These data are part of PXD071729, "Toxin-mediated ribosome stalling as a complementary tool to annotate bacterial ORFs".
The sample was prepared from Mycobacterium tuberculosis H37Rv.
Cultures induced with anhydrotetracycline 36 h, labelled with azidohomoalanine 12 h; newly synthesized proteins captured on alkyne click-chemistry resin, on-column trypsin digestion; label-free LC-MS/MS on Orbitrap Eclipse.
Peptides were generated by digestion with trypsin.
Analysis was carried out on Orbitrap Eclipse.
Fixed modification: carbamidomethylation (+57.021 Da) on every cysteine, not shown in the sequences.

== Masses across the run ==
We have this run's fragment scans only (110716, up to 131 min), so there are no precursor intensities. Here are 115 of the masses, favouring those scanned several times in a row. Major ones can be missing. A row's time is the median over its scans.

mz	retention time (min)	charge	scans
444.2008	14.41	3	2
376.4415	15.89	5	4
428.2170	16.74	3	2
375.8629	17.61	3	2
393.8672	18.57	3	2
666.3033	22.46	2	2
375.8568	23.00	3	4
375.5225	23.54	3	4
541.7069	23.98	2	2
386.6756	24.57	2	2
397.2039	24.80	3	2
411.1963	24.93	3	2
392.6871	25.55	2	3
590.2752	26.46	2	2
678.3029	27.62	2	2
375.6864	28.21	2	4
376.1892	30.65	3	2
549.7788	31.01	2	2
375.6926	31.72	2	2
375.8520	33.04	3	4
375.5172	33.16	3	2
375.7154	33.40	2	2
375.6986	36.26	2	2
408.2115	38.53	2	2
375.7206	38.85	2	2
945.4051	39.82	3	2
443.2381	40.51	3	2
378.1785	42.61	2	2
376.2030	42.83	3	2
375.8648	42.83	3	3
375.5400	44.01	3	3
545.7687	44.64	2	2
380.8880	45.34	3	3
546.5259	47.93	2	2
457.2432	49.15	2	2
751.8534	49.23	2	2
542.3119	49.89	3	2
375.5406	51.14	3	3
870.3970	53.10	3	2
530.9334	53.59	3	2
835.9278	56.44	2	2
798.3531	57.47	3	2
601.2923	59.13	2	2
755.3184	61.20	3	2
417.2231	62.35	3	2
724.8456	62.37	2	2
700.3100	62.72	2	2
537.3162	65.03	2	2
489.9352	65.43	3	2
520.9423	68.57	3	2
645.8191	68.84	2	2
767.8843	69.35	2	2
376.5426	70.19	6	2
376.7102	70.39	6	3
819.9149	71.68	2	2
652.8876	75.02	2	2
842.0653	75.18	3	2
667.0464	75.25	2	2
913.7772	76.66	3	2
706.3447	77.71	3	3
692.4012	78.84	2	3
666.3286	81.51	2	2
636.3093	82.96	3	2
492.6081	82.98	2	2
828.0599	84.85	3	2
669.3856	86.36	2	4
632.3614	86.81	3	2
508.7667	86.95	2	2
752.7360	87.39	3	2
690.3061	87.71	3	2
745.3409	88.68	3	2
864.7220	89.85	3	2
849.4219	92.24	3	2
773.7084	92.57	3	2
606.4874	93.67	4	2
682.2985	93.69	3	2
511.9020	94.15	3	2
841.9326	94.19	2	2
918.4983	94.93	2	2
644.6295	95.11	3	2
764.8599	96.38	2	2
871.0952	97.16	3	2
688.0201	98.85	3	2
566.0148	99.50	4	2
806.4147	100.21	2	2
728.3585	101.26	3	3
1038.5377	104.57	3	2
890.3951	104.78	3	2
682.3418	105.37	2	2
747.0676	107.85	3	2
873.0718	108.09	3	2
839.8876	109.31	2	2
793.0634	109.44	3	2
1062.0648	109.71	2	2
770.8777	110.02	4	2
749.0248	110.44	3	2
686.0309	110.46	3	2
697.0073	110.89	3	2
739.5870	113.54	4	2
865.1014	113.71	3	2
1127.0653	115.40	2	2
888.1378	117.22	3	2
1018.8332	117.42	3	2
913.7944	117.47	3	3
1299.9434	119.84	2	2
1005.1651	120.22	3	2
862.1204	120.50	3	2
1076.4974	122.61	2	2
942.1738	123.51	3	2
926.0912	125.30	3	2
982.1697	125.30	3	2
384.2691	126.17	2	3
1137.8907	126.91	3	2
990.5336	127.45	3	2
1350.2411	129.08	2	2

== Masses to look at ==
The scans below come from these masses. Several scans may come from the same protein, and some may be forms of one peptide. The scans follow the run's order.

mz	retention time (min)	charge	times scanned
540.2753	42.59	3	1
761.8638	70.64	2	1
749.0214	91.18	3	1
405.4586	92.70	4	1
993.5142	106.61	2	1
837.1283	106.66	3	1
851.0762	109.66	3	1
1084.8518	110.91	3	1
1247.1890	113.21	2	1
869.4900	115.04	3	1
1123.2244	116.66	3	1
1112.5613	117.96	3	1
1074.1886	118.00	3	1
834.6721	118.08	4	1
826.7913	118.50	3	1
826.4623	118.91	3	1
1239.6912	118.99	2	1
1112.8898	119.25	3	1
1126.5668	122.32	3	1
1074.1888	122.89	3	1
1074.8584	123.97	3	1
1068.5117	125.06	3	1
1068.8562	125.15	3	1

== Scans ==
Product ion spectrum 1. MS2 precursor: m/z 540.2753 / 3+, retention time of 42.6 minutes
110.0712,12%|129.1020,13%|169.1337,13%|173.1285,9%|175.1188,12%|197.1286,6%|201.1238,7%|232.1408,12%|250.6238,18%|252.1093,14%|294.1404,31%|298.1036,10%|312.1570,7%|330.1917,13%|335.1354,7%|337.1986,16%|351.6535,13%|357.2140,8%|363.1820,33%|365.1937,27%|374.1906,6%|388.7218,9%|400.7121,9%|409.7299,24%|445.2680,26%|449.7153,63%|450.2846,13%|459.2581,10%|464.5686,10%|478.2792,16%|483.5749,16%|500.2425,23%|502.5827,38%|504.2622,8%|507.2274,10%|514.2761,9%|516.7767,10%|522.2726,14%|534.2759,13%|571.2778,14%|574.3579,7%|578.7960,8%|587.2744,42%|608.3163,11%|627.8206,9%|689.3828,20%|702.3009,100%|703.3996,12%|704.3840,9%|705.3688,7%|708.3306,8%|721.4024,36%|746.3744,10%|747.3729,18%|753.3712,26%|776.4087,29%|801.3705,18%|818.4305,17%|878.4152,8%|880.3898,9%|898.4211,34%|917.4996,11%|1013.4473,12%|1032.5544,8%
Possible identities:
#1 IGGHLKDPVDSHMGR 99%
Assignments:
- y(6), 702.3009
- y(8)++, 449.7153
- y(5), 587.2744
- y(14)+++, 502.5827
- b(7), 721.4024
- y(8), 898.4211
- y(3), 363.1820
- y(5)++, 294.1404
- b(4), 365.1937
- y(14)++, 753.3712
- b(8)++, 409.7299
- y(4), 500.2425
- y(7), 801.3705
- y(4)++, 250.6238
- y(13)+++, 483.5749
- a(4), 337.1986
- b(5), 478.2792
- y(10)++, 571.2778
- int(GGH), 252.1093
- y(6)++, 351.6535
- int(PV-CO), 169.1337
- precursor-H2O+++, 534.2759
- a(5), 450.2846
- y(9), 1013.4473
- y(1), 175.1188
- b(7)-H2O, 703.3996
- y(2), 232.1408
- imm(H), 110.0712
- b(10)++, 516.7767
- y(9)++, 507.2274
- y(12)+++, 464.5686
- y(11)++, 627.8206
- int(LKD), 357.2140
- b(10), 1032.5544
- int(DPV), 312.1570
- int(PV), 197.1286

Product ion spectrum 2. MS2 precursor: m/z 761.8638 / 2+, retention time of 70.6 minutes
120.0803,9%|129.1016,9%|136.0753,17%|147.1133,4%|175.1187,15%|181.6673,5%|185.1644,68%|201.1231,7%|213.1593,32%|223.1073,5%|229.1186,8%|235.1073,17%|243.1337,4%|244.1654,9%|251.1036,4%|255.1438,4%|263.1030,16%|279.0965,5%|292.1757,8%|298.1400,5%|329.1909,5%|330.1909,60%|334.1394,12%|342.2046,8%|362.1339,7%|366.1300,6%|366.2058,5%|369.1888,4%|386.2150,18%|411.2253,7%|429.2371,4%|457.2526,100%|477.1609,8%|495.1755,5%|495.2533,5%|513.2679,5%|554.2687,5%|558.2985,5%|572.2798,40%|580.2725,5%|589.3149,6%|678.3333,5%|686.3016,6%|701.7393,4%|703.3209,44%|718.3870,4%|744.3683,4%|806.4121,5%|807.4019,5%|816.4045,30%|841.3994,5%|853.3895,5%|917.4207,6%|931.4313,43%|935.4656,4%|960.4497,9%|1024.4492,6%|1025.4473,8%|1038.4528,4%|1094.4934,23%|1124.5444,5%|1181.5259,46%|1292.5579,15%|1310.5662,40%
Possible identities:
#1 IVESYDLMN(deam)AGGPR 99%
Assignments:
- y(5), 457.2526
- a(2), 185.1644
- y(11), 1181.5259
- y(7), 703.3209
- y(9), 931.4313
- y(6), 572.2798
- y(12), 1310.5662
- b(2), 213.1593
- y(8), 816.4045
- y(10), 1094.4934
- y(4), 386.2150
- imm(Y), 136.0753
- y(1), 175.1187
- y(12)-H2O, 1292.5579
- int(VE), 229.1186
- b(3), 342.2046
- b(4)-H2O, 411.2253
- int(VE-CO), 201.1231
- int(SYD), 366.1300
- int(SY-CO), 223.1073
- int(ESYD), 495.1755
- int(YD), 279.0965
- y(3), 329.1909
- y(2)-NH3, 255.1438
- int(SY), 251.1036
- b(4), 429.2371
- y(4)-NH3, 369.1888

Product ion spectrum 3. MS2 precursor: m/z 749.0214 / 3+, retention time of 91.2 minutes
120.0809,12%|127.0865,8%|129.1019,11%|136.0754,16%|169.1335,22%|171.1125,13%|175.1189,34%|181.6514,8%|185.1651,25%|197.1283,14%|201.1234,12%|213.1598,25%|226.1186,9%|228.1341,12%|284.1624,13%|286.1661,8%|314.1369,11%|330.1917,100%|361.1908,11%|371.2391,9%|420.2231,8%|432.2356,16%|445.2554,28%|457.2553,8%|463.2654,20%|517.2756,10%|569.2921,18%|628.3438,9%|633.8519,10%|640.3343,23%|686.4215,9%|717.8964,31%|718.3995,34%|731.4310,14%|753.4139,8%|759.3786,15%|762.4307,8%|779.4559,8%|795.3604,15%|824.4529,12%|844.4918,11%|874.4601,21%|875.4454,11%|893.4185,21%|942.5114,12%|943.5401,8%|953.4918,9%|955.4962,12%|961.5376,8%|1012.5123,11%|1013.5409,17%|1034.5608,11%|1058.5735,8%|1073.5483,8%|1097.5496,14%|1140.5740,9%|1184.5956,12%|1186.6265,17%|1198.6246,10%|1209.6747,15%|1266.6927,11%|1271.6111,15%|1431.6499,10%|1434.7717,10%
Possible identities:
#1 AGVMTPVSACSSGSEAIAHAWR 99%
Assignments:
- y(1), 175.1189
- y(5), 640.3343
- y(17)++, 893.4185
- y(4), 569.2921
- y(3), 432.2356
- y(15)++, 795.3604
- y(12), 1271.6111
- y(10), 1097.5496
- int(PVS), 284.1624
- y(7), 824.4529
- b(3), 228.1341
- y(13), 1431.6499
- y(8), 953.4918
- y(6), 753.4139
Likely co-fragmented peptide: VLVGEPTDPAGPVAYHATVPVR (3+, m/z 749.07): b(2) 213.1598, y(3) 371.2391, y(7) 779.4559, y(8) 942.5114, y(11) 1209.6747, y(12) 1266.6927

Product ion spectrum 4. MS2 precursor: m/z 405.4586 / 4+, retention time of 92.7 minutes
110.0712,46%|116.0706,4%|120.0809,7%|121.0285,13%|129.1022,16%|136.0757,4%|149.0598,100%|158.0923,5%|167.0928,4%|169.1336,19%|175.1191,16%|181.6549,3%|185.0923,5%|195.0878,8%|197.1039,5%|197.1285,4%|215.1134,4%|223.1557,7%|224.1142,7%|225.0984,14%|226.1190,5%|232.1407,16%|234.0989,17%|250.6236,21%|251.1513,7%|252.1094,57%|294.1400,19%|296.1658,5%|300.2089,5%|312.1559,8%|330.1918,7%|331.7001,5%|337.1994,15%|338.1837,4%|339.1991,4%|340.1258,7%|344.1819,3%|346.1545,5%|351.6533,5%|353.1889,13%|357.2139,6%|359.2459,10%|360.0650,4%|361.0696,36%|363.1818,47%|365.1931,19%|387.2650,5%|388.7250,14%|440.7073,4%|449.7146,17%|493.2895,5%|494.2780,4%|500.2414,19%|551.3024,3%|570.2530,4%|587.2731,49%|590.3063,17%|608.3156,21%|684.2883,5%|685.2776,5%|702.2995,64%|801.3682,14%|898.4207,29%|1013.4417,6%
The same neutral mass as scan 1, in a different charge state, but 50 min later. The peaks in common include scan 1's y(5), y(5)++, y(6), y(6)++, y(7), y(8), y(8)++ and y(9).
Possible identities:
#1 IGGHLKDPVDSHMGR 99%
Assignments:
- y(6), 702.2995
- int(GGH), 252.1094
- y(5), 587.2731
- y(3), 363.1818
- imm(H), 110.0712
- y(8), 898.4207
- y(4)++, 250.6236
- int(PV-CO), 169.1336
- y(5)++, 294.1400
- y(4), 500.2414
- b(4), 365.1931
- y(8)++, 449.7146
- y(1), 175.1191
- y(2), 232.1407
- a(4), 337.1994
- y(7), 801.3682
- int(SH), 225.0984
- int(GH), 195.0878
- int(DPV), 312.1559
- int(DSH), 340.1258
- int(HL-CO), 223.1557
- int(HL), 251.1513
- int(LKD), 357.2139
- y(9), 1013.4417
- y(6)-H2O, 684.2883
- y(6)-NH3, 685.2776
- y(1)-NH3, 158.0923
- y(6)++, 351.6533
- y(3)-NH3, 346.1545
- int(SH-CO), 197.1039
- int(PV), 197.1285
- y(2)-NH3, 215.1134
- int(GH-CO), 167.0928
- y(8)-H2O++, 440.7073

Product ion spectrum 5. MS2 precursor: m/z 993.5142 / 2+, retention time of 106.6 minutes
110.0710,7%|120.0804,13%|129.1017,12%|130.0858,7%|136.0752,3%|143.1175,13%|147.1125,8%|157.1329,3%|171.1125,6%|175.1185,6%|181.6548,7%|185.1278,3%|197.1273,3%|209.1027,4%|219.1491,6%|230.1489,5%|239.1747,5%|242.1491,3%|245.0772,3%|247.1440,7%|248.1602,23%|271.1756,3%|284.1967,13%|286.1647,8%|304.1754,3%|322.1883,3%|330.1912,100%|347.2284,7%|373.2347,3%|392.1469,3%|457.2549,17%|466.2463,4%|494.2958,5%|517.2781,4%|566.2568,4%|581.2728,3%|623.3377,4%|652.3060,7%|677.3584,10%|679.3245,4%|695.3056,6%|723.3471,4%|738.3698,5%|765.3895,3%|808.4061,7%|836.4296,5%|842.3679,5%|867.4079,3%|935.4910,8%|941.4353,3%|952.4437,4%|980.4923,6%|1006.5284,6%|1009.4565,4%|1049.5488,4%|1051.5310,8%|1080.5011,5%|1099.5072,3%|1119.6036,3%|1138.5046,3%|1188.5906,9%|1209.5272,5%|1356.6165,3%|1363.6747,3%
Possible identities:
#1 GLLAGESGIHALEDEFVTK 99%
Assignments:
- y(2), 248.1602
- b(3), 284.1967
- imm(F), 120.0804
- a(2), 143.1175
- y(1)-H2O, 129.1017
- y(10), 1188.5906
- b(10), 935.4910
- y(1), 147.1125
- y(9), 1051.5310
- y(1)-NH3, 130.0858
- y(3), 347.2284
- imm(H), 110.0710
- b(2), 171.1125
- y(8), 980.4923
- b(11), 1006.5284
- y(4), 494.2958
- y(2)-H2O, 230.1489
- y(6), 738.3698
- y(5), 623.3377
- b(12), 1119.6036
- b(14), 1363.6747
- y(7), 867.4079
- int(LAG), 242.1491
- int(IHA), 322.1883
- int(DEF), 392.1469

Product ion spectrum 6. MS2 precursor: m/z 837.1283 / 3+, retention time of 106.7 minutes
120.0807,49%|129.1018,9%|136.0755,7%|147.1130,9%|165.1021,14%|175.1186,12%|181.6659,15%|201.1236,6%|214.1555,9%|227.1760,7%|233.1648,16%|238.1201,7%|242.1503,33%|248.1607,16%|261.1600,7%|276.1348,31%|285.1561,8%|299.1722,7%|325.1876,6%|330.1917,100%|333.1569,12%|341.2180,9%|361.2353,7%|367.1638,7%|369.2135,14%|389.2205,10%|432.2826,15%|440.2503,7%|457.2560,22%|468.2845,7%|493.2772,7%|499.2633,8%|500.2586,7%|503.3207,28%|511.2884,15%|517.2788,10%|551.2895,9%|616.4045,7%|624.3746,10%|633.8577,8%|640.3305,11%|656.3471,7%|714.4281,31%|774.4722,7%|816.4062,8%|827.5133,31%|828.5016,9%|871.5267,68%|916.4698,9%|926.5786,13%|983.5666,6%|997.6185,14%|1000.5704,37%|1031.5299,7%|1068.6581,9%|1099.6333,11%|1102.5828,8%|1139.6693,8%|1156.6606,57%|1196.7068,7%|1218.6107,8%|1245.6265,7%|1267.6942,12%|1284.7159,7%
Possible identities:
#1 VSPLAVQM(ox)IM(ox)PNGAAAVIGLQLGAR 90%
Assignments:
- y(7), 714.4281
- y(8), 827.5133
- y(10), 997.6185
- y(9), 926.5786
- y(1), 175.1186
- y(11), 1068.6581
- b(10), 1102.5828
- b(5), 468.2845
- y(13), 1196.7068

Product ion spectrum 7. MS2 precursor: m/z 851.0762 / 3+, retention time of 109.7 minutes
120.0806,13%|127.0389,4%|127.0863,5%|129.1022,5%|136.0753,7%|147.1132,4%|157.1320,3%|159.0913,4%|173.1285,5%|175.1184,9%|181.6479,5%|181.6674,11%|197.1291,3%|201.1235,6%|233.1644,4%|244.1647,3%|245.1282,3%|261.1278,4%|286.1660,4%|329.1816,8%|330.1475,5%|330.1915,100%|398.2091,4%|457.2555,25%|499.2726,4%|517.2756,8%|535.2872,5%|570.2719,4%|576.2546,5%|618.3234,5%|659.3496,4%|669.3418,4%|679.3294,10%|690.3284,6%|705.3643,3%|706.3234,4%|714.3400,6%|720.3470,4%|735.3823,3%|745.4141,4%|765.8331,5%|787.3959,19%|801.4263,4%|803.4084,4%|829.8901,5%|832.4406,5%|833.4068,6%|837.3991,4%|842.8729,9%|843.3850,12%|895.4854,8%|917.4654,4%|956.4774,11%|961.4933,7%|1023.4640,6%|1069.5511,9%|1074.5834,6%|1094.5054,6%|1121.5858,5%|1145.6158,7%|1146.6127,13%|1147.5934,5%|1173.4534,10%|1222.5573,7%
Possible identities:
#1 DRDGFVFGEAGALM(ox)LIETEEHAK 99%
Assignments:
- imm(F), 120.0806
- y(7), 843.3850
- y(8), 956.4774
- y(9), 1069.5511
- b(12), 1222.5573
- b(9), 1023.4640
- b(10), 1094.5054
- y(2)-NH3, 201.1235
- y(6), 714.3400
- b(6), 690.3284
- y(1)-H2O, 129.1022
- y(9)++, 535.2872
- b(11)++, 576.2546
- b(7), 837.3991
- y(1), 147.1132

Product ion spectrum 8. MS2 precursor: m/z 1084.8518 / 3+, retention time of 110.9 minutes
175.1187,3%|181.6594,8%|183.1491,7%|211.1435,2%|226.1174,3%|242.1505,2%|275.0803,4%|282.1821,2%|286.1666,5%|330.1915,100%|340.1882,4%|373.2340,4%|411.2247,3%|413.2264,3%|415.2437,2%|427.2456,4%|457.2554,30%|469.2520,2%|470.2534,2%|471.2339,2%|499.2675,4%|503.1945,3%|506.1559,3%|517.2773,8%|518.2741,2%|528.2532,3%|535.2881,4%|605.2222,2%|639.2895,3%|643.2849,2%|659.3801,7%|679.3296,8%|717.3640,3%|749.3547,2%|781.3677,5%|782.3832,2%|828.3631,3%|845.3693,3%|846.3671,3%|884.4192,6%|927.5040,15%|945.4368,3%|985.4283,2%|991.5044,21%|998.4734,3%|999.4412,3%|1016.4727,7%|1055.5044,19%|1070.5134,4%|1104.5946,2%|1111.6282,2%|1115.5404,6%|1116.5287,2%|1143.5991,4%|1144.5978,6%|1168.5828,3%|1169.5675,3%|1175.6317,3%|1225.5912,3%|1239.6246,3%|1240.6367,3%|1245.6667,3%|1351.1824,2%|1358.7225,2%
Possible identities:
#1 QIVM(ox)GDADVAVCGGVEGPIEALPIAAFSM(diox)MR 20%
#2 QIVM(ox)GDADVAVCGGVEGPIEALPIAAFSMM(diox)R 20%
The peaks do not settle the modification site.
Assignments (first sequence):
- y(9), 1055.5044
- b(10), 1016.4727
- b(11), 1115.5404
- b(8), 846.3671
- b(8)-H2O, 828.3631
- y(1), 175.1187
- y(7), 845.3693
- y(10), 1168.5828
- b(9), 945.4368
- y(11) isotope, 1240.6367
- y(11), 1239.6246
- b(10)-NH3, 999.4412
- y(9)++, 528.2532
- b(2), 242.1505

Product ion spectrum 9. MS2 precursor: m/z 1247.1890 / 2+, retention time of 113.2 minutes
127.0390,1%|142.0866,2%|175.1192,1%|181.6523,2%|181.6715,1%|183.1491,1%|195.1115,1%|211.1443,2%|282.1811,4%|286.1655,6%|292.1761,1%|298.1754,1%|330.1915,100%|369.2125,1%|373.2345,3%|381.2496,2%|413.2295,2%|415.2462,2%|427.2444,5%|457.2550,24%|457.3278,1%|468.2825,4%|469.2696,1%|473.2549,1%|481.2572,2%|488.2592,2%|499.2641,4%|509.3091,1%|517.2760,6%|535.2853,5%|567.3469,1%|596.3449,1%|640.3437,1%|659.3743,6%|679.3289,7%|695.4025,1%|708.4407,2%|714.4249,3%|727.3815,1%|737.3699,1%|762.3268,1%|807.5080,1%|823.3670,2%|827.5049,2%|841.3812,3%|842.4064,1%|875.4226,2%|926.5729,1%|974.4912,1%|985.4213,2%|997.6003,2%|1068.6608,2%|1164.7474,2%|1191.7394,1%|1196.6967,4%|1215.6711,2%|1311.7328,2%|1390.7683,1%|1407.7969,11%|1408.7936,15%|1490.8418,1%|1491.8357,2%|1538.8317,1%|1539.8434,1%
Relative to scan 6, this peptide measures about 16.00 Da lighter. Shared peaks include scan 6's b(5), y(1), y(7), y(8), y(9), y(10), y(11) and y(13).
Possible identities:
#1 VSPLAVQM(ox)IMPNGAAAVIGLQLGAR 85%
#2 VSPLAVQMIM(ox)PNGAAAVIGLQLGAR 5%
The peaks do not settle the modification site.
Assignments (first sequence):
- y(15) isotope, 1408.7936
- y(15), 1407.7969
- b(5), 468.2825
- y(13), 1196.6967
- y(7), 714.4249
- y(8), 827.5049
- y(10), 997.6003
- y(11), 1068.6608
- b(6), 567.3469
- y(9), 926.5729
- y(1), 175.1192
- y(16) isotope, 1539.8434
- b(7), 695.4025
- y(16), 1538.8317
- y(15)-NH3, 1390.7683

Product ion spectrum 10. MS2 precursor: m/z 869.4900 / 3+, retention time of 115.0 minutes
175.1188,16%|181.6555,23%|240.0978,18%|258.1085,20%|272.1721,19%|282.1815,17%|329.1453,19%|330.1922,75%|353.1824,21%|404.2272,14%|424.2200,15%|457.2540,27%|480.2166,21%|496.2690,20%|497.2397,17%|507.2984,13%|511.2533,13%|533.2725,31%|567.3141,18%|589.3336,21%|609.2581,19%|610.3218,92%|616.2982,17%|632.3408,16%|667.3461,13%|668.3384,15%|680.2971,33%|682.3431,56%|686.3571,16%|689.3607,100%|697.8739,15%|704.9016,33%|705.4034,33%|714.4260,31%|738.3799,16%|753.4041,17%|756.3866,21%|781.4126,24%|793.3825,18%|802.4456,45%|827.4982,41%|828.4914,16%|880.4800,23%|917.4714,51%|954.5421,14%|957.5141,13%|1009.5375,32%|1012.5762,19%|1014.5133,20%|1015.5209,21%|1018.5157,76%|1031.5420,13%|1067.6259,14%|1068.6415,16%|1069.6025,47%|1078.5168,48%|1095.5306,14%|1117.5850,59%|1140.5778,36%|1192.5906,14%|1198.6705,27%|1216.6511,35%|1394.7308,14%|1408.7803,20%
Relative to scan 6, the neutral mass is about 97.09 Da heavier. Recurring here: that scan's y(1), y(7), y(8) and y(11).
Possible identities:
#1 KVSPLAVQMIMPN(deam)GAAAVIGLQLGAR 65%
Assignments:
- y(8), 827.4982
- b(25)++, 1216.6511
- y(15)++ isotope, 705.4034
- y(15)++, 704.9016
- y(7), 714.4260
- b(11), 1198.6705
- y(15), 1408.7803
- y(11), 1068.6415
- y(1), 175.1188
- b(10), 1067.6259
- b(9), 954.5421

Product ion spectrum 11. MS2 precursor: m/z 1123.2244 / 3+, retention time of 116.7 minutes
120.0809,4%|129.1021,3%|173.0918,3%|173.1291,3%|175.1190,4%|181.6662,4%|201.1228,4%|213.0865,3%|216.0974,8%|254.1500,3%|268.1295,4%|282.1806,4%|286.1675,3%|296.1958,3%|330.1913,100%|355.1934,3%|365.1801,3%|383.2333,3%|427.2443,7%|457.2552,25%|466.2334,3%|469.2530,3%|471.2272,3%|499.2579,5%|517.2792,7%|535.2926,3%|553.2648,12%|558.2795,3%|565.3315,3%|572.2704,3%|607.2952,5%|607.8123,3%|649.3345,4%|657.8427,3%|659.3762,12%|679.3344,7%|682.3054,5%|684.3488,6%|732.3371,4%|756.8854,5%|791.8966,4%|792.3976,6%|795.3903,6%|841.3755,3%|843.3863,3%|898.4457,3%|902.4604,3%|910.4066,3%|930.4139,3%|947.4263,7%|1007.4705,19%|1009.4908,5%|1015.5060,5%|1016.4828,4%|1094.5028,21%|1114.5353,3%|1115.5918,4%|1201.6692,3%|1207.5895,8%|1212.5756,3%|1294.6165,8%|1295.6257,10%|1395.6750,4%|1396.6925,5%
Possible identities:
#1 SQPSTANGGFPSVVVTAVTATTSISPDIESTW(diox)K 40%
Assignments:
- y(9), 1094.5028
- y(8), 1007.4705
- y(4), 553.2648
- y(11) isotope, 1295.6257
- y(10), 1207.5895
- b(2), 216.0974
- y(11), 1294.6165
- b(10), 947.4263
- y(6), 795.3903
- y(5), 682.3054
- imm(F), 120.0809
- y(12), 1395.6750
- y(4)-H2O++, 268.1295
- y(2), 365.1801
- y(1)-H2O, 129.1021
- y(7), 910.4066
- y(3), 466.2334
- b(6), 572.2704
- b(13)-H2O, 1212.5756

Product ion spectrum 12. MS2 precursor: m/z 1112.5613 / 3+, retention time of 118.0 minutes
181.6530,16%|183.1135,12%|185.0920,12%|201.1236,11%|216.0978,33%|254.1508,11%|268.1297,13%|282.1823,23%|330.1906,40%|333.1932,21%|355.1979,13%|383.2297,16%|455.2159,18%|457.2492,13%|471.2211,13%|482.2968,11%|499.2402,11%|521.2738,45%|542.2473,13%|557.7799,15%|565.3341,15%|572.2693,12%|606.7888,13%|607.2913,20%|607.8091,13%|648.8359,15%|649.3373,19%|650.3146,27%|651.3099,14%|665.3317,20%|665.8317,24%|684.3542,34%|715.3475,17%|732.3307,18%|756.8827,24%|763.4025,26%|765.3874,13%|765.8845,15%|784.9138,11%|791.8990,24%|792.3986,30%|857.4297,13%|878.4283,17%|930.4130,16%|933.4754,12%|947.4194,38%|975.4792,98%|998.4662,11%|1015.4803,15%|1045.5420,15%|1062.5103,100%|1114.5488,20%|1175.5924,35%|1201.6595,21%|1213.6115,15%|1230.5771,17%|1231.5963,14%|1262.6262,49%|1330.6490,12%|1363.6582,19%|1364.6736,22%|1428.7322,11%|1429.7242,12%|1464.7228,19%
Possible identities:
#1 SQPSTANGGFPSVVVTAVTATTSISPDIESTWK 99%
Assignments:
- y(9), 1062.5103
- y(8), 975.4792
- y(11), 1262.6262
- y(4), 521.2738
- b(10), 947.4194
- y(10), 1175.5924
- b(2), 216.0978
- y(5), 650.3146
- y(6), 763.4025
- y(2), 333.1932
- y(13), 1464.7228
- y(12), 1363.6582
- int(PDIE), 455.2159
- y(7), 878.4283
- b(13), 1230.5771
- int(PSVV), 383.2297
- int(PSTAN), 471.2211
- int(PDIES), 542.2473
- int(PS), 185.0920
- b(6), 572.2693
- b(15) isotope, 1429.7242
- int(VT-H2O), 183.1135
- int(PSVVV), 482.2968
- int(VT), 201.1236
- b(15), 1428.7322

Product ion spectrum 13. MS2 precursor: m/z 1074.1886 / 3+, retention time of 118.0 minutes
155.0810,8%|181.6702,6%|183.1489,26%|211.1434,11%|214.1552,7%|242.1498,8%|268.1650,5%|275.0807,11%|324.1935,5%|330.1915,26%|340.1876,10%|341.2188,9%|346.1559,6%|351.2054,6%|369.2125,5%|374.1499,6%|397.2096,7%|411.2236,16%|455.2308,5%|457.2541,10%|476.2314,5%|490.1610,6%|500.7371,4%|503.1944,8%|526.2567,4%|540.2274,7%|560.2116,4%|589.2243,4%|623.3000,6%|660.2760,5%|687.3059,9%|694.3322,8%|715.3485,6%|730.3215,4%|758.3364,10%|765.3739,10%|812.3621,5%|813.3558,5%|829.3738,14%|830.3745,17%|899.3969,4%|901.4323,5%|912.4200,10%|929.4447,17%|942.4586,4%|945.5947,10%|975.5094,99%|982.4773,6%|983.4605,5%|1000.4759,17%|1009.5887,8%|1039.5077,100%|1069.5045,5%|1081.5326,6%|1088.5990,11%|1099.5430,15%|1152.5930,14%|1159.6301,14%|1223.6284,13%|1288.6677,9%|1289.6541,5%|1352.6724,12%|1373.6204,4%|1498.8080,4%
Possible identities:
#1 QIVMGDADVAVCGGVEGPIEALPIAAFSM(ox)MR 55%
#2 QIVMGDADVAVCGGVEGPIEALPIAAFSMM(ox)R 45%
The peaks do not settle the modification site.
Assignments (first sequence):
- y(9), 1039.5077
- y(9)-CH4SO, 975.5094
- int(PI-CO), 183.1489
- b(10), 1000.4759
- b(9), 929.4447
- b(8), 830.3745
- int(PIEA), 411.2236
- b(11), 1099.5430
- y(11)-CH4SO, 1159.6301
- y(7), 829.3738
- y(10), 1152.5930
- y(11), 1223.6284
- y(12), 1352.6724
- int(CGG), 275.0807
- y(10)-CH4SO, 1088.5990
- int(PI), 211.1434
- b(9)-NH3, 912.4200
- int(PIE), 340.1876
- y(6), 758.3364
- y(7)-CH4SO, 765.3739
- y(12)-CH4SO, 1288.6677
- b(3), 341.2188
- y(5), 687.3059
- y(6)-CH4SO, 694.3322
- b(2), 242.1498
- int(GP), 155.0810
- a(2), 214.1552
- y(4), 540.2274
- int(EGPI), 397.2096
- b(11)-H2O, 1081.5326
- b(10)-H2O, 982.4773
- y(5)-CH4SO, 623.3000
- int(VCGG), 374.1499
- b(7), 715.3485
- int(GPI), 268.1650
- b(10)-NH3, 983.4605
- b(8)-NH3, 813.3558
- y(4)-CH4SO, 476.2314
- b(4)-NH3, 455.2308
- b(8)-H2O, 812.3621
- b(3)-NH3, 324.1935
- y(14)-CH4SO, 1498.8080
- b(14), 1373.6204
- y(8), 942.4586

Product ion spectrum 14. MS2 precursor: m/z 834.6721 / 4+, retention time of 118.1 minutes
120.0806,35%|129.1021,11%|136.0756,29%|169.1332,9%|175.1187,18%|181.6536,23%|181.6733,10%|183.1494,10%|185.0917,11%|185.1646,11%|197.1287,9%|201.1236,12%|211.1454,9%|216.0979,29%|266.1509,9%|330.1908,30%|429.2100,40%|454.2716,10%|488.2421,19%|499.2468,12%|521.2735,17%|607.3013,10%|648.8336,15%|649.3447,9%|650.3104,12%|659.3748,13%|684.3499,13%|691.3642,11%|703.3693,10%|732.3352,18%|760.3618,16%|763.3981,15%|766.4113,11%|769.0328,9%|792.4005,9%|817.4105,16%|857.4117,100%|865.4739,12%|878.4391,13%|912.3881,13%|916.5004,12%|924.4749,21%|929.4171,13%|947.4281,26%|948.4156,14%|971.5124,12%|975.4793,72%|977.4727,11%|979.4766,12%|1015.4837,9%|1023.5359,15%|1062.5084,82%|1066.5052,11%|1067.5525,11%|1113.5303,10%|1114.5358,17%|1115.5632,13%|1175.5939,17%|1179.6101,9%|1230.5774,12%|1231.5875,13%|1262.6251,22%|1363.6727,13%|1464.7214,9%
Same neutral mass as scan 12, in a different charge state and at about the same time. Recurring here: scan 12's y(5), y(6), y(8), y(9), y(10), y(11), y(12) and y(13).
Possible identities:
#1 SQPSTANGGFPSVVVTAVTATTSISPDIESTWK 90%
Assignments:
- y(9), 1062.5084
- y(8), 975.4793
- imm(F), 120.0806
- b(2), 216.0979
- b(10), 947.4281
- y(11), 1262.6251
- y(8)++, 488.2421
- y(10), 1175.5939
- y(4), 521.2735
- y(6), 763.3981
- b(13) isotope, 1231.5875
- y(12), 1363.6727
- b(10)-H2O, 929.4171
- y(5), 650.3104
- b(13), 1230.5774
- y(1)-H2O, 129.1021
- y(13), 1464.7214

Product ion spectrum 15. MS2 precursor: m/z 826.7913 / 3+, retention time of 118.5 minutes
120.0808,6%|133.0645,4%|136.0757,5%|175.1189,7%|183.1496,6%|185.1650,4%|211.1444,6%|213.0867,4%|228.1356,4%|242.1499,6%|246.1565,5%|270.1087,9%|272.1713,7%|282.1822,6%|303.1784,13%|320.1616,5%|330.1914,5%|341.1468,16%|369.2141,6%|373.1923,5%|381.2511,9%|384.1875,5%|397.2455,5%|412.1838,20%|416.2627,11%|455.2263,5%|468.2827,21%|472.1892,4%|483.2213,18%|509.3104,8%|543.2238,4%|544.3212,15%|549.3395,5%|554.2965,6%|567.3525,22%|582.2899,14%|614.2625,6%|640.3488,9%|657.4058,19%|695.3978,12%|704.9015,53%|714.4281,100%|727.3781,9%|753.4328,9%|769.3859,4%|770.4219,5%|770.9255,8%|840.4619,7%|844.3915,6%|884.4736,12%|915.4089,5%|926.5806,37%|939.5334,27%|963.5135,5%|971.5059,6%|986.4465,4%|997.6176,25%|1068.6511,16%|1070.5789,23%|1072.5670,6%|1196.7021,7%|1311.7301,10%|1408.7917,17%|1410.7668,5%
Relative to scan 9, this peptide measures about 15.01 Da lighter. Recurring here: scan 9's b(5), b(6), y(1), y(7), y(9), y(10) and y(11).
Possible identities:
#1 VSPLAVQMIMPN(deam)GAAAVIGLQLGAR 98%
Assignments:
- y(7), 714.4281
- y(15)++, 704.9015
- y(9), 926.5806
- b(9), 939.5334
- y(10), 997.6176
- b(10), 1070.5789
- b(6), 567.3525
- b(5), 468.2827
- int(PN(deam)GAA), 412.1838
- y(6), 657.4058
- int(PN(deam)GAAA), 483.2213
- y(15), 1408.7917
- int(PN(deam)GA), 341.1468
- y(11), 1068.6511
- y(5), 544.3212
- y(3), 303.1784
- y(4), 416.2627
- y(14), 1311.7301
- int(PLAVQM), 640.3488
- int(PLAV), 381.2511
- int(PN(deam)G), 270.1087
- y(16)++ isotope, 770.9255
- int(PLAVQ), 509.3104
- y(1), 175.1189
- int(PL), 211.1444
- int(PLA), 282.1822
- int(LQ), 242.1499
- int(SPLA), 369.2141
- int(PL-CO), 183.1496
- b(4), 397.2455
- int(QMI), 373.1923
- y(16)++, 770.4219
- y(2), 246.1565
- b(6)-H2O, 549.3395
- int(VQ), 228.1356
- int(PN(deam)), 213.0867

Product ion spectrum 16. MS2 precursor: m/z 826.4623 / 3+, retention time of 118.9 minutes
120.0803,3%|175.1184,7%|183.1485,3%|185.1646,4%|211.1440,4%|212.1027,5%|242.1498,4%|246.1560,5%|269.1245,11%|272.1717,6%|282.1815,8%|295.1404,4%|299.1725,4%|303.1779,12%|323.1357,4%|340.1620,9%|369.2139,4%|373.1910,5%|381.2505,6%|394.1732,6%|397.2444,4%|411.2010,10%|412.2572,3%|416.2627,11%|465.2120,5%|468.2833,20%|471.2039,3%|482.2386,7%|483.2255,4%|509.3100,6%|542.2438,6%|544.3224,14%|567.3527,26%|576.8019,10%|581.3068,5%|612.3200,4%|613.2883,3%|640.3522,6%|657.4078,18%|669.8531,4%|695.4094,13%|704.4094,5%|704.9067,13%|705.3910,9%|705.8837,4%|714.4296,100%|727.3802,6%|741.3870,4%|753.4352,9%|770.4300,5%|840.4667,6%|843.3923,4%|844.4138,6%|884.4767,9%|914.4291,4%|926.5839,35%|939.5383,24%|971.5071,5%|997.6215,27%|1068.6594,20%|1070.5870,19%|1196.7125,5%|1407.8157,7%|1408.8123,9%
Compared with scan 15, the neutral mass is about 0.99 Da lighter. Shared peaks include scan 15's y(3), y(4), y(5), y(6), y(7), y(9), y(10) and y(11). Shifted by that mass, divided by the ion's charge: that scan's y(15) to 1407.8157, y(15)++ to 704.4094.
Possible identities:
#1 VSPLAVQMIMPNGAAAVIGLQLGAR 99%
Assignments:
- y(7), 714.4296
- y(9), 926.5839
- y(10), 997.6215
- b(6), 567.3527
- b(9), 939.5383
- y(11), 1068.6594
- b(5), 468.2833
- b(10), 1070.5870
- y(6), 657.4078
- y(5), 544.3224
- b(7), 695.4094
- y(3), 303.1779
- y(4), 416.2627
- int(PNG), 269.1245
- int(PNGAA), 411.2010
- y(15) isotope, 1408.8123
- int(PNGA), 340.1620
- int(PLA), 282.1815
- y(15), 1407.8157
- int(PNGAAA), 482.2386
- y(1), 175.1184
- int(PLAVQM), 640.3522
- int(PLAVQ), 509.3100
- int(PLAV), 381.2505
- int(PN), 212.1027
- y(2), 246.1560
- y(15)++, 704.4094
- y(13), 1196.7125
- int(QMI), 373.1910
- int(SPLA), 369.2139
- int(LQ), 242.1498
- int(AVQ), 299.1725
- int(PL), 211.1440
- b(4), 397.2444
- int(PL-CO), 183.1485
- int(LAVQ), 412.2572

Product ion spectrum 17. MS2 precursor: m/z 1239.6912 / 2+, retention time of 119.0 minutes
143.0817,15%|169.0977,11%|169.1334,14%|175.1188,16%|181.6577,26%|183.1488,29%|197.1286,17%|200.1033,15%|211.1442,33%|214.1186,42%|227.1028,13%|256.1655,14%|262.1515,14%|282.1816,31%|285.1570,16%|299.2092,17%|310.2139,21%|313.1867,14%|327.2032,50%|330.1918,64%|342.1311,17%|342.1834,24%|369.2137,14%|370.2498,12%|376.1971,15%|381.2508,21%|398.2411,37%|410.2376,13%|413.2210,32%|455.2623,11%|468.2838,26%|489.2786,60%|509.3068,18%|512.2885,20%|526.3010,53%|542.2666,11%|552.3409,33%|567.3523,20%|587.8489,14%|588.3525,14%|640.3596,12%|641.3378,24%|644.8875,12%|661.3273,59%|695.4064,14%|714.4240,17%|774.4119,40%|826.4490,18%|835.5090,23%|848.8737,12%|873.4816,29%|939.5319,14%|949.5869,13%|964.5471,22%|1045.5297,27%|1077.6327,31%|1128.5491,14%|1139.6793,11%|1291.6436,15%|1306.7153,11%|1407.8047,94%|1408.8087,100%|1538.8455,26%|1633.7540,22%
Possible identities:
#1 VSPLAVQMIMPNGAAAVIGLQLGAR picked at isotope +1 90%
Assignments:
- y(15) isotope, 1408.8087
- y(15), 1407.8047
- b(5), 468.2838
- y(16), 1538.8455
- b(6), 567.3523
- b(8), 826.4490
- y(7), 714.4240
- y(1), 175.1188
- b(7), 695.4064
- a(3), 256.1655
- b(9), 939.5319
- y(12), 1139.6793
- b(2)-H2O, 169.0977

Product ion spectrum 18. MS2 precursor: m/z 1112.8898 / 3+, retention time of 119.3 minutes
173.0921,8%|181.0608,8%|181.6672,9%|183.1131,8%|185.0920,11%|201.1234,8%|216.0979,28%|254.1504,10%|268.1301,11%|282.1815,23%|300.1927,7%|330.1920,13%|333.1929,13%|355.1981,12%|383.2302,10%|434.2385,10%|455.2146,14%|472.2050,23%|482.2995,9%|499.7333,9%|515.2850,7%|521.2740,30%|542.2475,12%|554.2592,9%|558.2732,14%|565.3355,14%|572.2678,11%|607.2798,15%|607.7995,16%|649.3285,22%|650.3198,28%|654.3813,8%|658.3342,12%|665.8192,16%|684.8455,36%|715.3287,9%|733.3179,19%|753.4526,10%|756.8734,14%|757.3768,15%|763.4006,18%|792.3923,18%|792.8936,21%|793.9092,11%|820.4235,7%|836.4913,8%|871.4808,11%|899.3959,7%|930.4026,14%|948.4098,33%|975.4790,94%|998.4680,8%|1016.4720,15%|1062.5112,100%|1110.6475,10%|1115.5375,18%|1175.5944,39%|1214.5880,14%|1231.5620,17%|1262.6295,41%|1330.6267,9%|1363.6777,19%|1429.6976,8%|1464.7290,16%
Against scan 12, this peptide measures about 0.99 Da heavier. The peaks in common include that scan's y(5), y(6), y(8), y(9), y(10), y(11), y(12) and y(13). Moved by the same mass: that scan's b(10) to 948.4098, b(13) to 1231.5620, b(15) to 1429.6976.
Possible identities:
#1 SQPSTAN(deam)GGFPSVVVTAVTATTSISPDIESTWK 90%
Assignments:
- y(9), 1062.5112
- y(8), 975.4790
- y(11), 1262.6295
- y(10), 1175.5944
- b(10), 948.4098
- y(4), 521.2740
- y(5), 650.3198
- b(2), 216.0979
- int(VVT-H2O), 282.1815
- int(PSTAN(deam)), 472.2050
- y(12), 1363.6777
- y(6), 763.4006
- b(13), 1231.5620
- y(13), 1464.7290
- b(10)-H2O, 930.4026
- int(PDIE), 455.2146
- y(2), 333.1929
- int(PDIES), 542.2475
- b(6), 572.2678
- int(PS), 185.0920
- y(3), 434.2385
- int(PSVV), 383.2302
- b(14), 1330.6267
- int(PSVVV), 482.2995
- b(6)-H2O, 554.2592
- int(VT), 201.1234
- b(15), 1429.6976
- int(VT-H2O), 183.1131
- int(TA), 173.0921
- int(VVT), 300.1927

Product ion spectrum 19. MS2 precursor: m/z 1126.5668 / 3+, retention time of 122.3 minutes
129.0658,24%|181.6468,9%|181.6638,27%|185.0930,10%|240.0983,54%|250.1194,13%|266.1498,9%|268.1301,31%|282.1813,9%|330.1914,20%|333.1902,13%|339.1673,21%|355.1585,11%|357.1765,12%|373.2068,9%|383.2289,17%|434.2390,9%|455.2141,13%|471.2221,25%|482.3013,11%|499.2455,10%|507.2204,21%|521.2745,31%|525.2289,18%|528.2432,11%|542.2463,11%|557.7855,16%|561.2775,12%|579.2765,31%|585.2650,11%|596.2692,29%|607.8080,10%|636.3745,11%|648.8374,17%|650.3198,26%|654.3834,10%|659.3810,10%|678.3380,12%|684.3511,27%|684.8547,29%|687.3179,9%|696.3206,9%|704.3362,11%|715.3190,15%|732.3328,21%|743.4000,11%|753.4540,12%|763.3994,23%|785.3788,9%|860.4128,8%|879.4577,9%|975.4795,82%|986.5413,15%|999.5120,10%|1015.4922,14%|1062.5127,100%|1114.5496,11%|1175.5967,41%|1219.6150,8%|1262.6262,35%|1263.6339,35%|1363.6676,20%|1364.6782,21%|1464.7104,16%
Against scan 12, the neutral mass is about 42.02 Da heavier. Recurring here: scan 12's y(5), y(6), y(8), y(9), y(10), y(11), y(12) and y(13).
Possible identities:
#1 (ac)-SQPSTANGGFPSVVVTAVTATTSISPDIESTWK 90%
Assignments:
- y(9), 1062.5127
- y(8), 975.4795
- b(2)-H2O, 240.0983
- y(10), 1175.5967
- y(11) isotope, 1263.6339
- y(11), 1262.6262
- y(4), 521.2745
- b(6)-H2O, 596.2692
- y(5), 650.3198
- int(PSTAN), 471.2221
- y(6), 763.3994
- y(12) isotope, 1364.6782
- y(12), 1363.6676
- b(5)-H2O, 525.2289
- int(PSVV), 383.2289
- y(13), 1464.7104
- int(PDIE), 455.2141
- y(2), 333.1902
- int(PSTA), 357.1765
- b(3), 355.1585
- int(PSVVV), 482.3013
- int(PDIES), 542.2463
- int(PSTANG), 528.2432
- int(PS), 185.0930
- y(3), 434.2390
- int(TAVT), 373.2068
- y(7)-H2O, 860.4128

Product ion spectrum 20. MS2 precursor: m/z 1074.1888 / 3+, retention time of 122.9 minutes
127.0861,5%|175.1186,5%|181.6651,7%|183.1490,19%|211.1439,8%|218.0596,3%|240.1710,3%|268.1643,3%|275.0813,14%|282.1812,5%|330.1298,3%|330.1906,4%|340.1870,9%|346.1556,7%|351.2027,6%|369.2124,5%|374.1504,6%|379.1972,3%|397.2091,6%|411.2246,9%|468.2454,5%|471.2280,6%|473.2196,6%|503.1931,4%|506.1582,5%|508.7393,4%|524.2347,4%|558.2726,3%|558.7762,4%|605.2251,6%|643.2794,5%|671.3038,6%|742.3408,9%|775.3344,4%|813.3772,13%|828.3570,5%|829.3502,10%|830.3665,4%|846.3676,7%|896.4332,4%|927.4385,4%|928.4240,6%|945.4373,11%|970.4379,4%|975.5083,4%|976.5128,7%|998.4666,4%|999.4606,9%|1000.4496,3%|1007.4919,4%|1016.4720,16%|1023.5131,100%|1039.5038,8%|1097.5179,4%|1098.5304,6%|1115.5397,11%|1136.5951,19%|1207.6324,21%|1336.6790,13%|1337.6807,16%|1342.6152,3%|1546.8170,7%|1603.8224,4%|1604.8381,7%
Possible identities:
#1 QIVM(ox)GDADVAVCGGVEGPIEALPIAAFSMMR 99%
Assignments:
- y(9), 1023.5131
- y(11), 1207.6324
- int(PI-CO), 183.1490
- y(10), 1136.5951
- b(10), 1016.4720
- y(12) isotope, 1337.6807
- int(CGG), 275.0813
- y(12), 1336.6790
- y(7), 813.3772
- b(11), 1115.5397
- b(9), 945.4373
- b(8)-NH3, 829.3502
- int(PIEA), 411.2246
- y(6), 742.3408
- int(PIE), 340.1870
- int(PI), 211.1439
- y(15) isotope, 1604.8381
- b(8), 846.3676
- y(14), 1546.8170
- b(4)-NH3, 471.2280
- y(5), 671.3038
- int(VCGG), 374.1504
- int(EGPI), 397.2091
- b(8)-H2O, 828.3570
- y(1), 175.1186
- b(6)-NH3, 643.2794
- int(ALP), 282.1812
- b(10)-H2O, 998.4666
- y(15), 1603.8224
- y(4), 524.2347
- int(CG), 218.0596
- int(GPI), 268.1643

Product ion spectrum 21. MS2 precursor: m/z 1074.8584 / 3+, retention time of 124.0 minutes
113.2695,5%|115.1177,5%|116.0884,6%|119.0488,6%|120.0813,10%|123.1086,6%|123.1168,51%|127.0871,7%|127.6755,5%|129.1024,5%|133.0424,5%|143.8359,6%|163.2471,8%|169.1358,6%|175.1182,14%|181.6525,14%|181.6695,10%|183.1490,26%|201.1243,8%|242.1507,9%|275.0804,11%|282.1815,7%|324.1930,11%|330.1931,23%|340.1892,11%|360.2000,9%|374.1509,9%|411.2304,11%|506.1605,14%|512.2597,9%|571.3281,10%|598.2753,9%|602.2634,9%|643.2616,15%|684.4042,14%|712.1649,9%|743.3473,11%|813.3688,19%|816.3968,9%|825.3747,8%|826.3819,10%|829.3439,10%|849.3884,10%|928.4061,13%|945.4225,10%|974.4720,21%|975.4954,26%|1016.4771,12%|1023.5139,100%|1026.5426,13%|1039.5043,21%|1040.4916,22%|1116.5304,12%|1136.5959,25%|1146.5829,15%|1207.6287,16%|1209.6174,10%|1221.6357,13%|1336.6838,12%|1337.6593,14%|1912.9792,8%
Possible identities:
#1 QIVM(ox)GDADVAVCGGVEGPIEALPIAAFSMMR picked at isotope +2 90%
Assignments:
- y(9), 1023.5139
- y(10), 1136.5959
- y(7), 813.3688
- y(11), 1207.6287
- y(1), 175.1182
- b(9)-NH3, 928.4061
- y(12), 1336.6838
- b(10), 1016.4771
- int(CGG), 275.0804
- b(3)-NH3, 324.1930
- int(PIE), 340.1892
- imm(F), 120.0813
- b(9), 945.4225
- b(8)-NH3, 829.3439
- int(VCGG), 374.1509
- y(9)++, 512.2597
- b(2), 242.1507
- int(ALP), 282.1815
- imm(C(cam)), 133.0424

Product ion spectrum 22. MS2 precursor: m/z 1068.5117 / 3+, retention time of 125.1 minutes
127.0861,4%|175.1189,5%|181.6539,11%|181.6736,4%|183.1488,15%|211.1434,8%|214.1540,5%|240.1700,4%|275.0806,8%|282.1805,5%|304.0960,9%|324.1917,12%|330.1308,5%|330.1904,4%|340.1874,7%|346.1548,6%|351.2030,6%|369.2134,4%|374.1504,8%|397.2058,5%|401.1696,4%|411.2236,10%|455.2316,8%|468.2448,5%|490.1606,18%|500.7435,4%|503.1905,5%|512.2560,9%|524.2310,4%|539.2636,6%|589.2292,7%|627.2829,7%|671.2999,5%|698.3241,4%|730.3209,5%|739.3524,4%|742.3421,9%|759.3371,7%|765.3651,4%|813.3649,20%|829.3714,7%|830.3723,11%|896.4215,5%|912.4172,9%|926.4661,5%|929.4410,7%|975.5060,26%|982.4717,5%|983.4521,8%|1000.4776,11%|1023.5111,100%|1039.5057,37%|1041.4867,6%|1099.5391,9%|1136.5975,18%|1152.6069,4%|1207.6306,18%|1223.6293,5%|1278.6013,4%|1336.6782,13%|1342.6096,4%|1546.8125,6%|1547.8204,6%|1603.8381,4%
Against scan 20, this peptide measures about 17.03 Da lighter. Recurring here: that scan's y(6), y(7), y(9), y(10), y(11), y(12), y(14) and y(15).
Possible identities:
#1 (pyro)-QIVM(ox)GDADVAVCGGVEGPIEALPIAAFSMMR 85%
Assignments:
- y(9), 1023.5111
- y(7), 813.3649
- y(10), 1136.5975
- y(11), 1207.6306
- y(12), 1336.6782
- b(3), 324.1917
- int(PIEA), 411.2236
- y(9)++, 512.2560
- y(6), 742.3421
- int(VCGG), 374.1504
- int(CGG), 275.0806
- int(PIE), 340.1874
- y(14) isotope, 1547.8204
- y(14), 1546.8125
- int(EGPI), 397.2058
- y(5), 671.2999
- y(8), 926.4661
- y(1), 175.1189
- int(ALP), 282.1805
- y(15), 1603.8381
- int(DADV), 401.1696
- y(4), 524.2310

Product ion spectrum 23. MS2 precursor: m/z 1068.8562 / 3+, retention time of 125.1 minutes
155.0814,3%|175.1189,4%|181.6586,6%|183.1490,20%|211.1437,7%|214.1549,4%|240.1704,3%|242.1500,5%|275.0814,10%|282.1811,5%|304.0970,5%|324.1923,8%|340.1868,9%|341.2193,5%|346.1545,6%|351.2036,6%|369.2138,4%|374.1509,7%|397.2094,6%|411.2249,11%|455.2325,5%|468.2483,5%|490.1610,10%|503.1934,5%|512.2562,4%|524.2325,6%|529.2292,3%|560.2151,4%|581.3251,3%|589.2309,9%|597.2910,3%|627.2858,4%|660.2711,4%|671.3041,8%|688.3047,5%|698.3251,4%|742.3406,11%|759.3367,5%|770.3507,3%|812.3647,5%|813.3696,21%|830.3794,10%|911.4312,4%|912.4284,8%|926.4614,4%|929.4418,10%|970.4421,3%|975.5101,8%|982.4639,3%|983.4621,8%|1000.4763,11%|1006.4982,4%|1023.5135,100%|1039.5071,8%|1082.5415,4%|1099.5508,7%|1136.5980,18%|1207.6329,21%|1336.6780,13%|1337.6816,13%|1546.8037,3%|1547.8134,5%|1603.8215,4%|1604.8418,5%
Against scan 20, the neutral mass is about 16.00 Da lighter. Shared peaks include scan 20's y(6), y(7), y(9), y(10), y(11), y(12), y(14) and y(15). Moved by the same mass: scan 20's b(8) to 830.3794, b(9) to 929.4418, b(10) to 1000.4763, b(11) to 1099.5508.
Possible identities:
#1 QIVMGDADVAVCGGVEGPIEALPIAAFSMMR 99%
Assignments:
- y(9), 1023.5135
- y(7), 813.3696
- y(11), 1207.6329
- int(PI-CO), 183.1490
- y(10), 1136.5980
- y(12) isotope, 1337.6816
- y(12), 1336.6780
- b(10), 1000.4763
- y(6), 742.3406
- int(PIEA), 411.2249
- int(CGG), 275.0814
- b(8), 830.3794
- b(9), 929.4418
- int(PIE), 340.1868
- y(5), 671.3041
- b(10)-NH3, 983.4621
- b(3)-NH3, 324.1923
- b(11), 1099.5508
- int(PI), 211.1437
- int(VCGG), 374.1509
- int(EGPI), 397.2094
- y(4), 524.2325
- y(14) isotope, 1547.8134
- b(2), 242.1500
- b(3), 341.2193
- b(8)-H2O, 812.3647
- int(ALP), 282.1811
- int(MGD), 304.0970
- b(4)-NH3, 455.2325
- a(2), 214.1549
- b(7)-NH3, 698.3251
- y(9)++, 512.2562
- y(8), 926.4614
- y(1), 175.1189
- y(15), 1603.8215
- b(9)-H2O, 911.4312
- b(6)-NH3, 627.2858
- y(9)-NH3, 1006.4982
- y(14), 1546.8037
- int(GP), 155.0814
- b(10)-H2O, 982.4639

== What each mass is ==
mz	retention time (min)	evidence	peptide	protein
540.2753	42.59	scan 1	IGGHLKDPVDSHMGR	kasA
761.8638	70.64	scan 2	IVESYDLMN(deam)AGGPR	kasA
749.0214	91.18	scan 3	AGVMTPVSACSSGSEAIAHAWR	kasA
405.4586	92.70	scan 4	IGGHLKDPVDSHMGR	kasA
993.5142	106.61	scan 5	GLLAGESGIHALEDEFVTK	kasA
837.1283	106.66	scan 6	VSPLAVQM(ox)IM(ox)PNGAAAVIGLQLGAR	kasA
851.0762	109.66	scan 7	DRDGFVFGEAGALM(ox)LIETEEHAK	kasA
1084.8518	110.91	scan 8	QIVM(ox)GDADVAVCGGVEGPIEALPIAAFSM(diox)MR (only a guess)	kasA, if the peptide is right
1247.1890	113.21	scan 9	VSPLAVQM(ox)IMPNGAAAVIGLQLGAR (site uncertain)	kasA
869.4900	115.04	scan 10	KVSPLAVQMIMPN(deam)GAAAVIGLQLGAR (uncertain)	kasA, if the peptide is right
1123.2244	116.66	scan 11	SQPSTANGGFPSVVVTAVTATTSISPDIESTW(diox)K (only a guess)	kasA, if the peptide is right
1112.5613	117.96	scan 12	SQPSTANGGFPSVVVTAVTATTSISPDIESTWK	kasA
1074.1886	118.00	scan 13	QIVMGDADVAVCGGVEGPIEALPIAAFSM(ox)MR (site uncertain)	kasA
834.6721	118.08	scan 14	SQPSTANGGFPSVVVTAVTATTSISPDIESTWK	kasA
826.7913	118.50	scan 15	VSPLAVQMIMPN(deam)GAAAVIGLQLGAR	kasA
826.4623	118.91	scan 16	VSPLAVQMIMPNGAAAVIGLQLGAR	kasA
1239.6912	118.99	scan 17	VSPLAVQMIMPNGAAAVIGLQLGAR picked at isotope +1	kasA
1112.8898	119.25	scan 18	SQPSTAN(deam)GGFPSVVVTAVTATTSISPDIESTWK	kasA
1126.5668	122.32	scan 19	(ac)-SQPSTANGGFPSVVVTAVTATTSISPDIESTWK	kasA
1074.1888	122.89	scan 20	QIVM(ox)GDADVAVCGGVEGPIEALPIAAFSMMR	kasA
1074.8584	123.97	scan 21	QIVM(ox)GDADVAVCGGVEGPIEALPIAAFSMMR picked at isotope +2	kasA
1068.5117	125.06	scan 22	(pyro)-QIVM(ox)GDADVAVCGGVEGPIEALPIAAFSMMR	kasA
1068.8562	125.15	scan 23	QIVMGDADVAVCGGVEGPIEALPIAAFSMMR	kasA

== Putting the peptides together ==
- Scans 1, 2, 3, 4, 5, 6, 7, 9, 12, 13, 14, 15, 16, 17, 18, 19, 20, 21, 22 and 23: 8 peptides of 3-oxoacyl-[acyl-carrier-protein] synthase 1 (kasA, P9WQD9). These scans cover residues 2-53, 60-74, 122-135, 137-214 and 233-255 of its 416 residues. Scans 8, 10 and 11 may belong here too.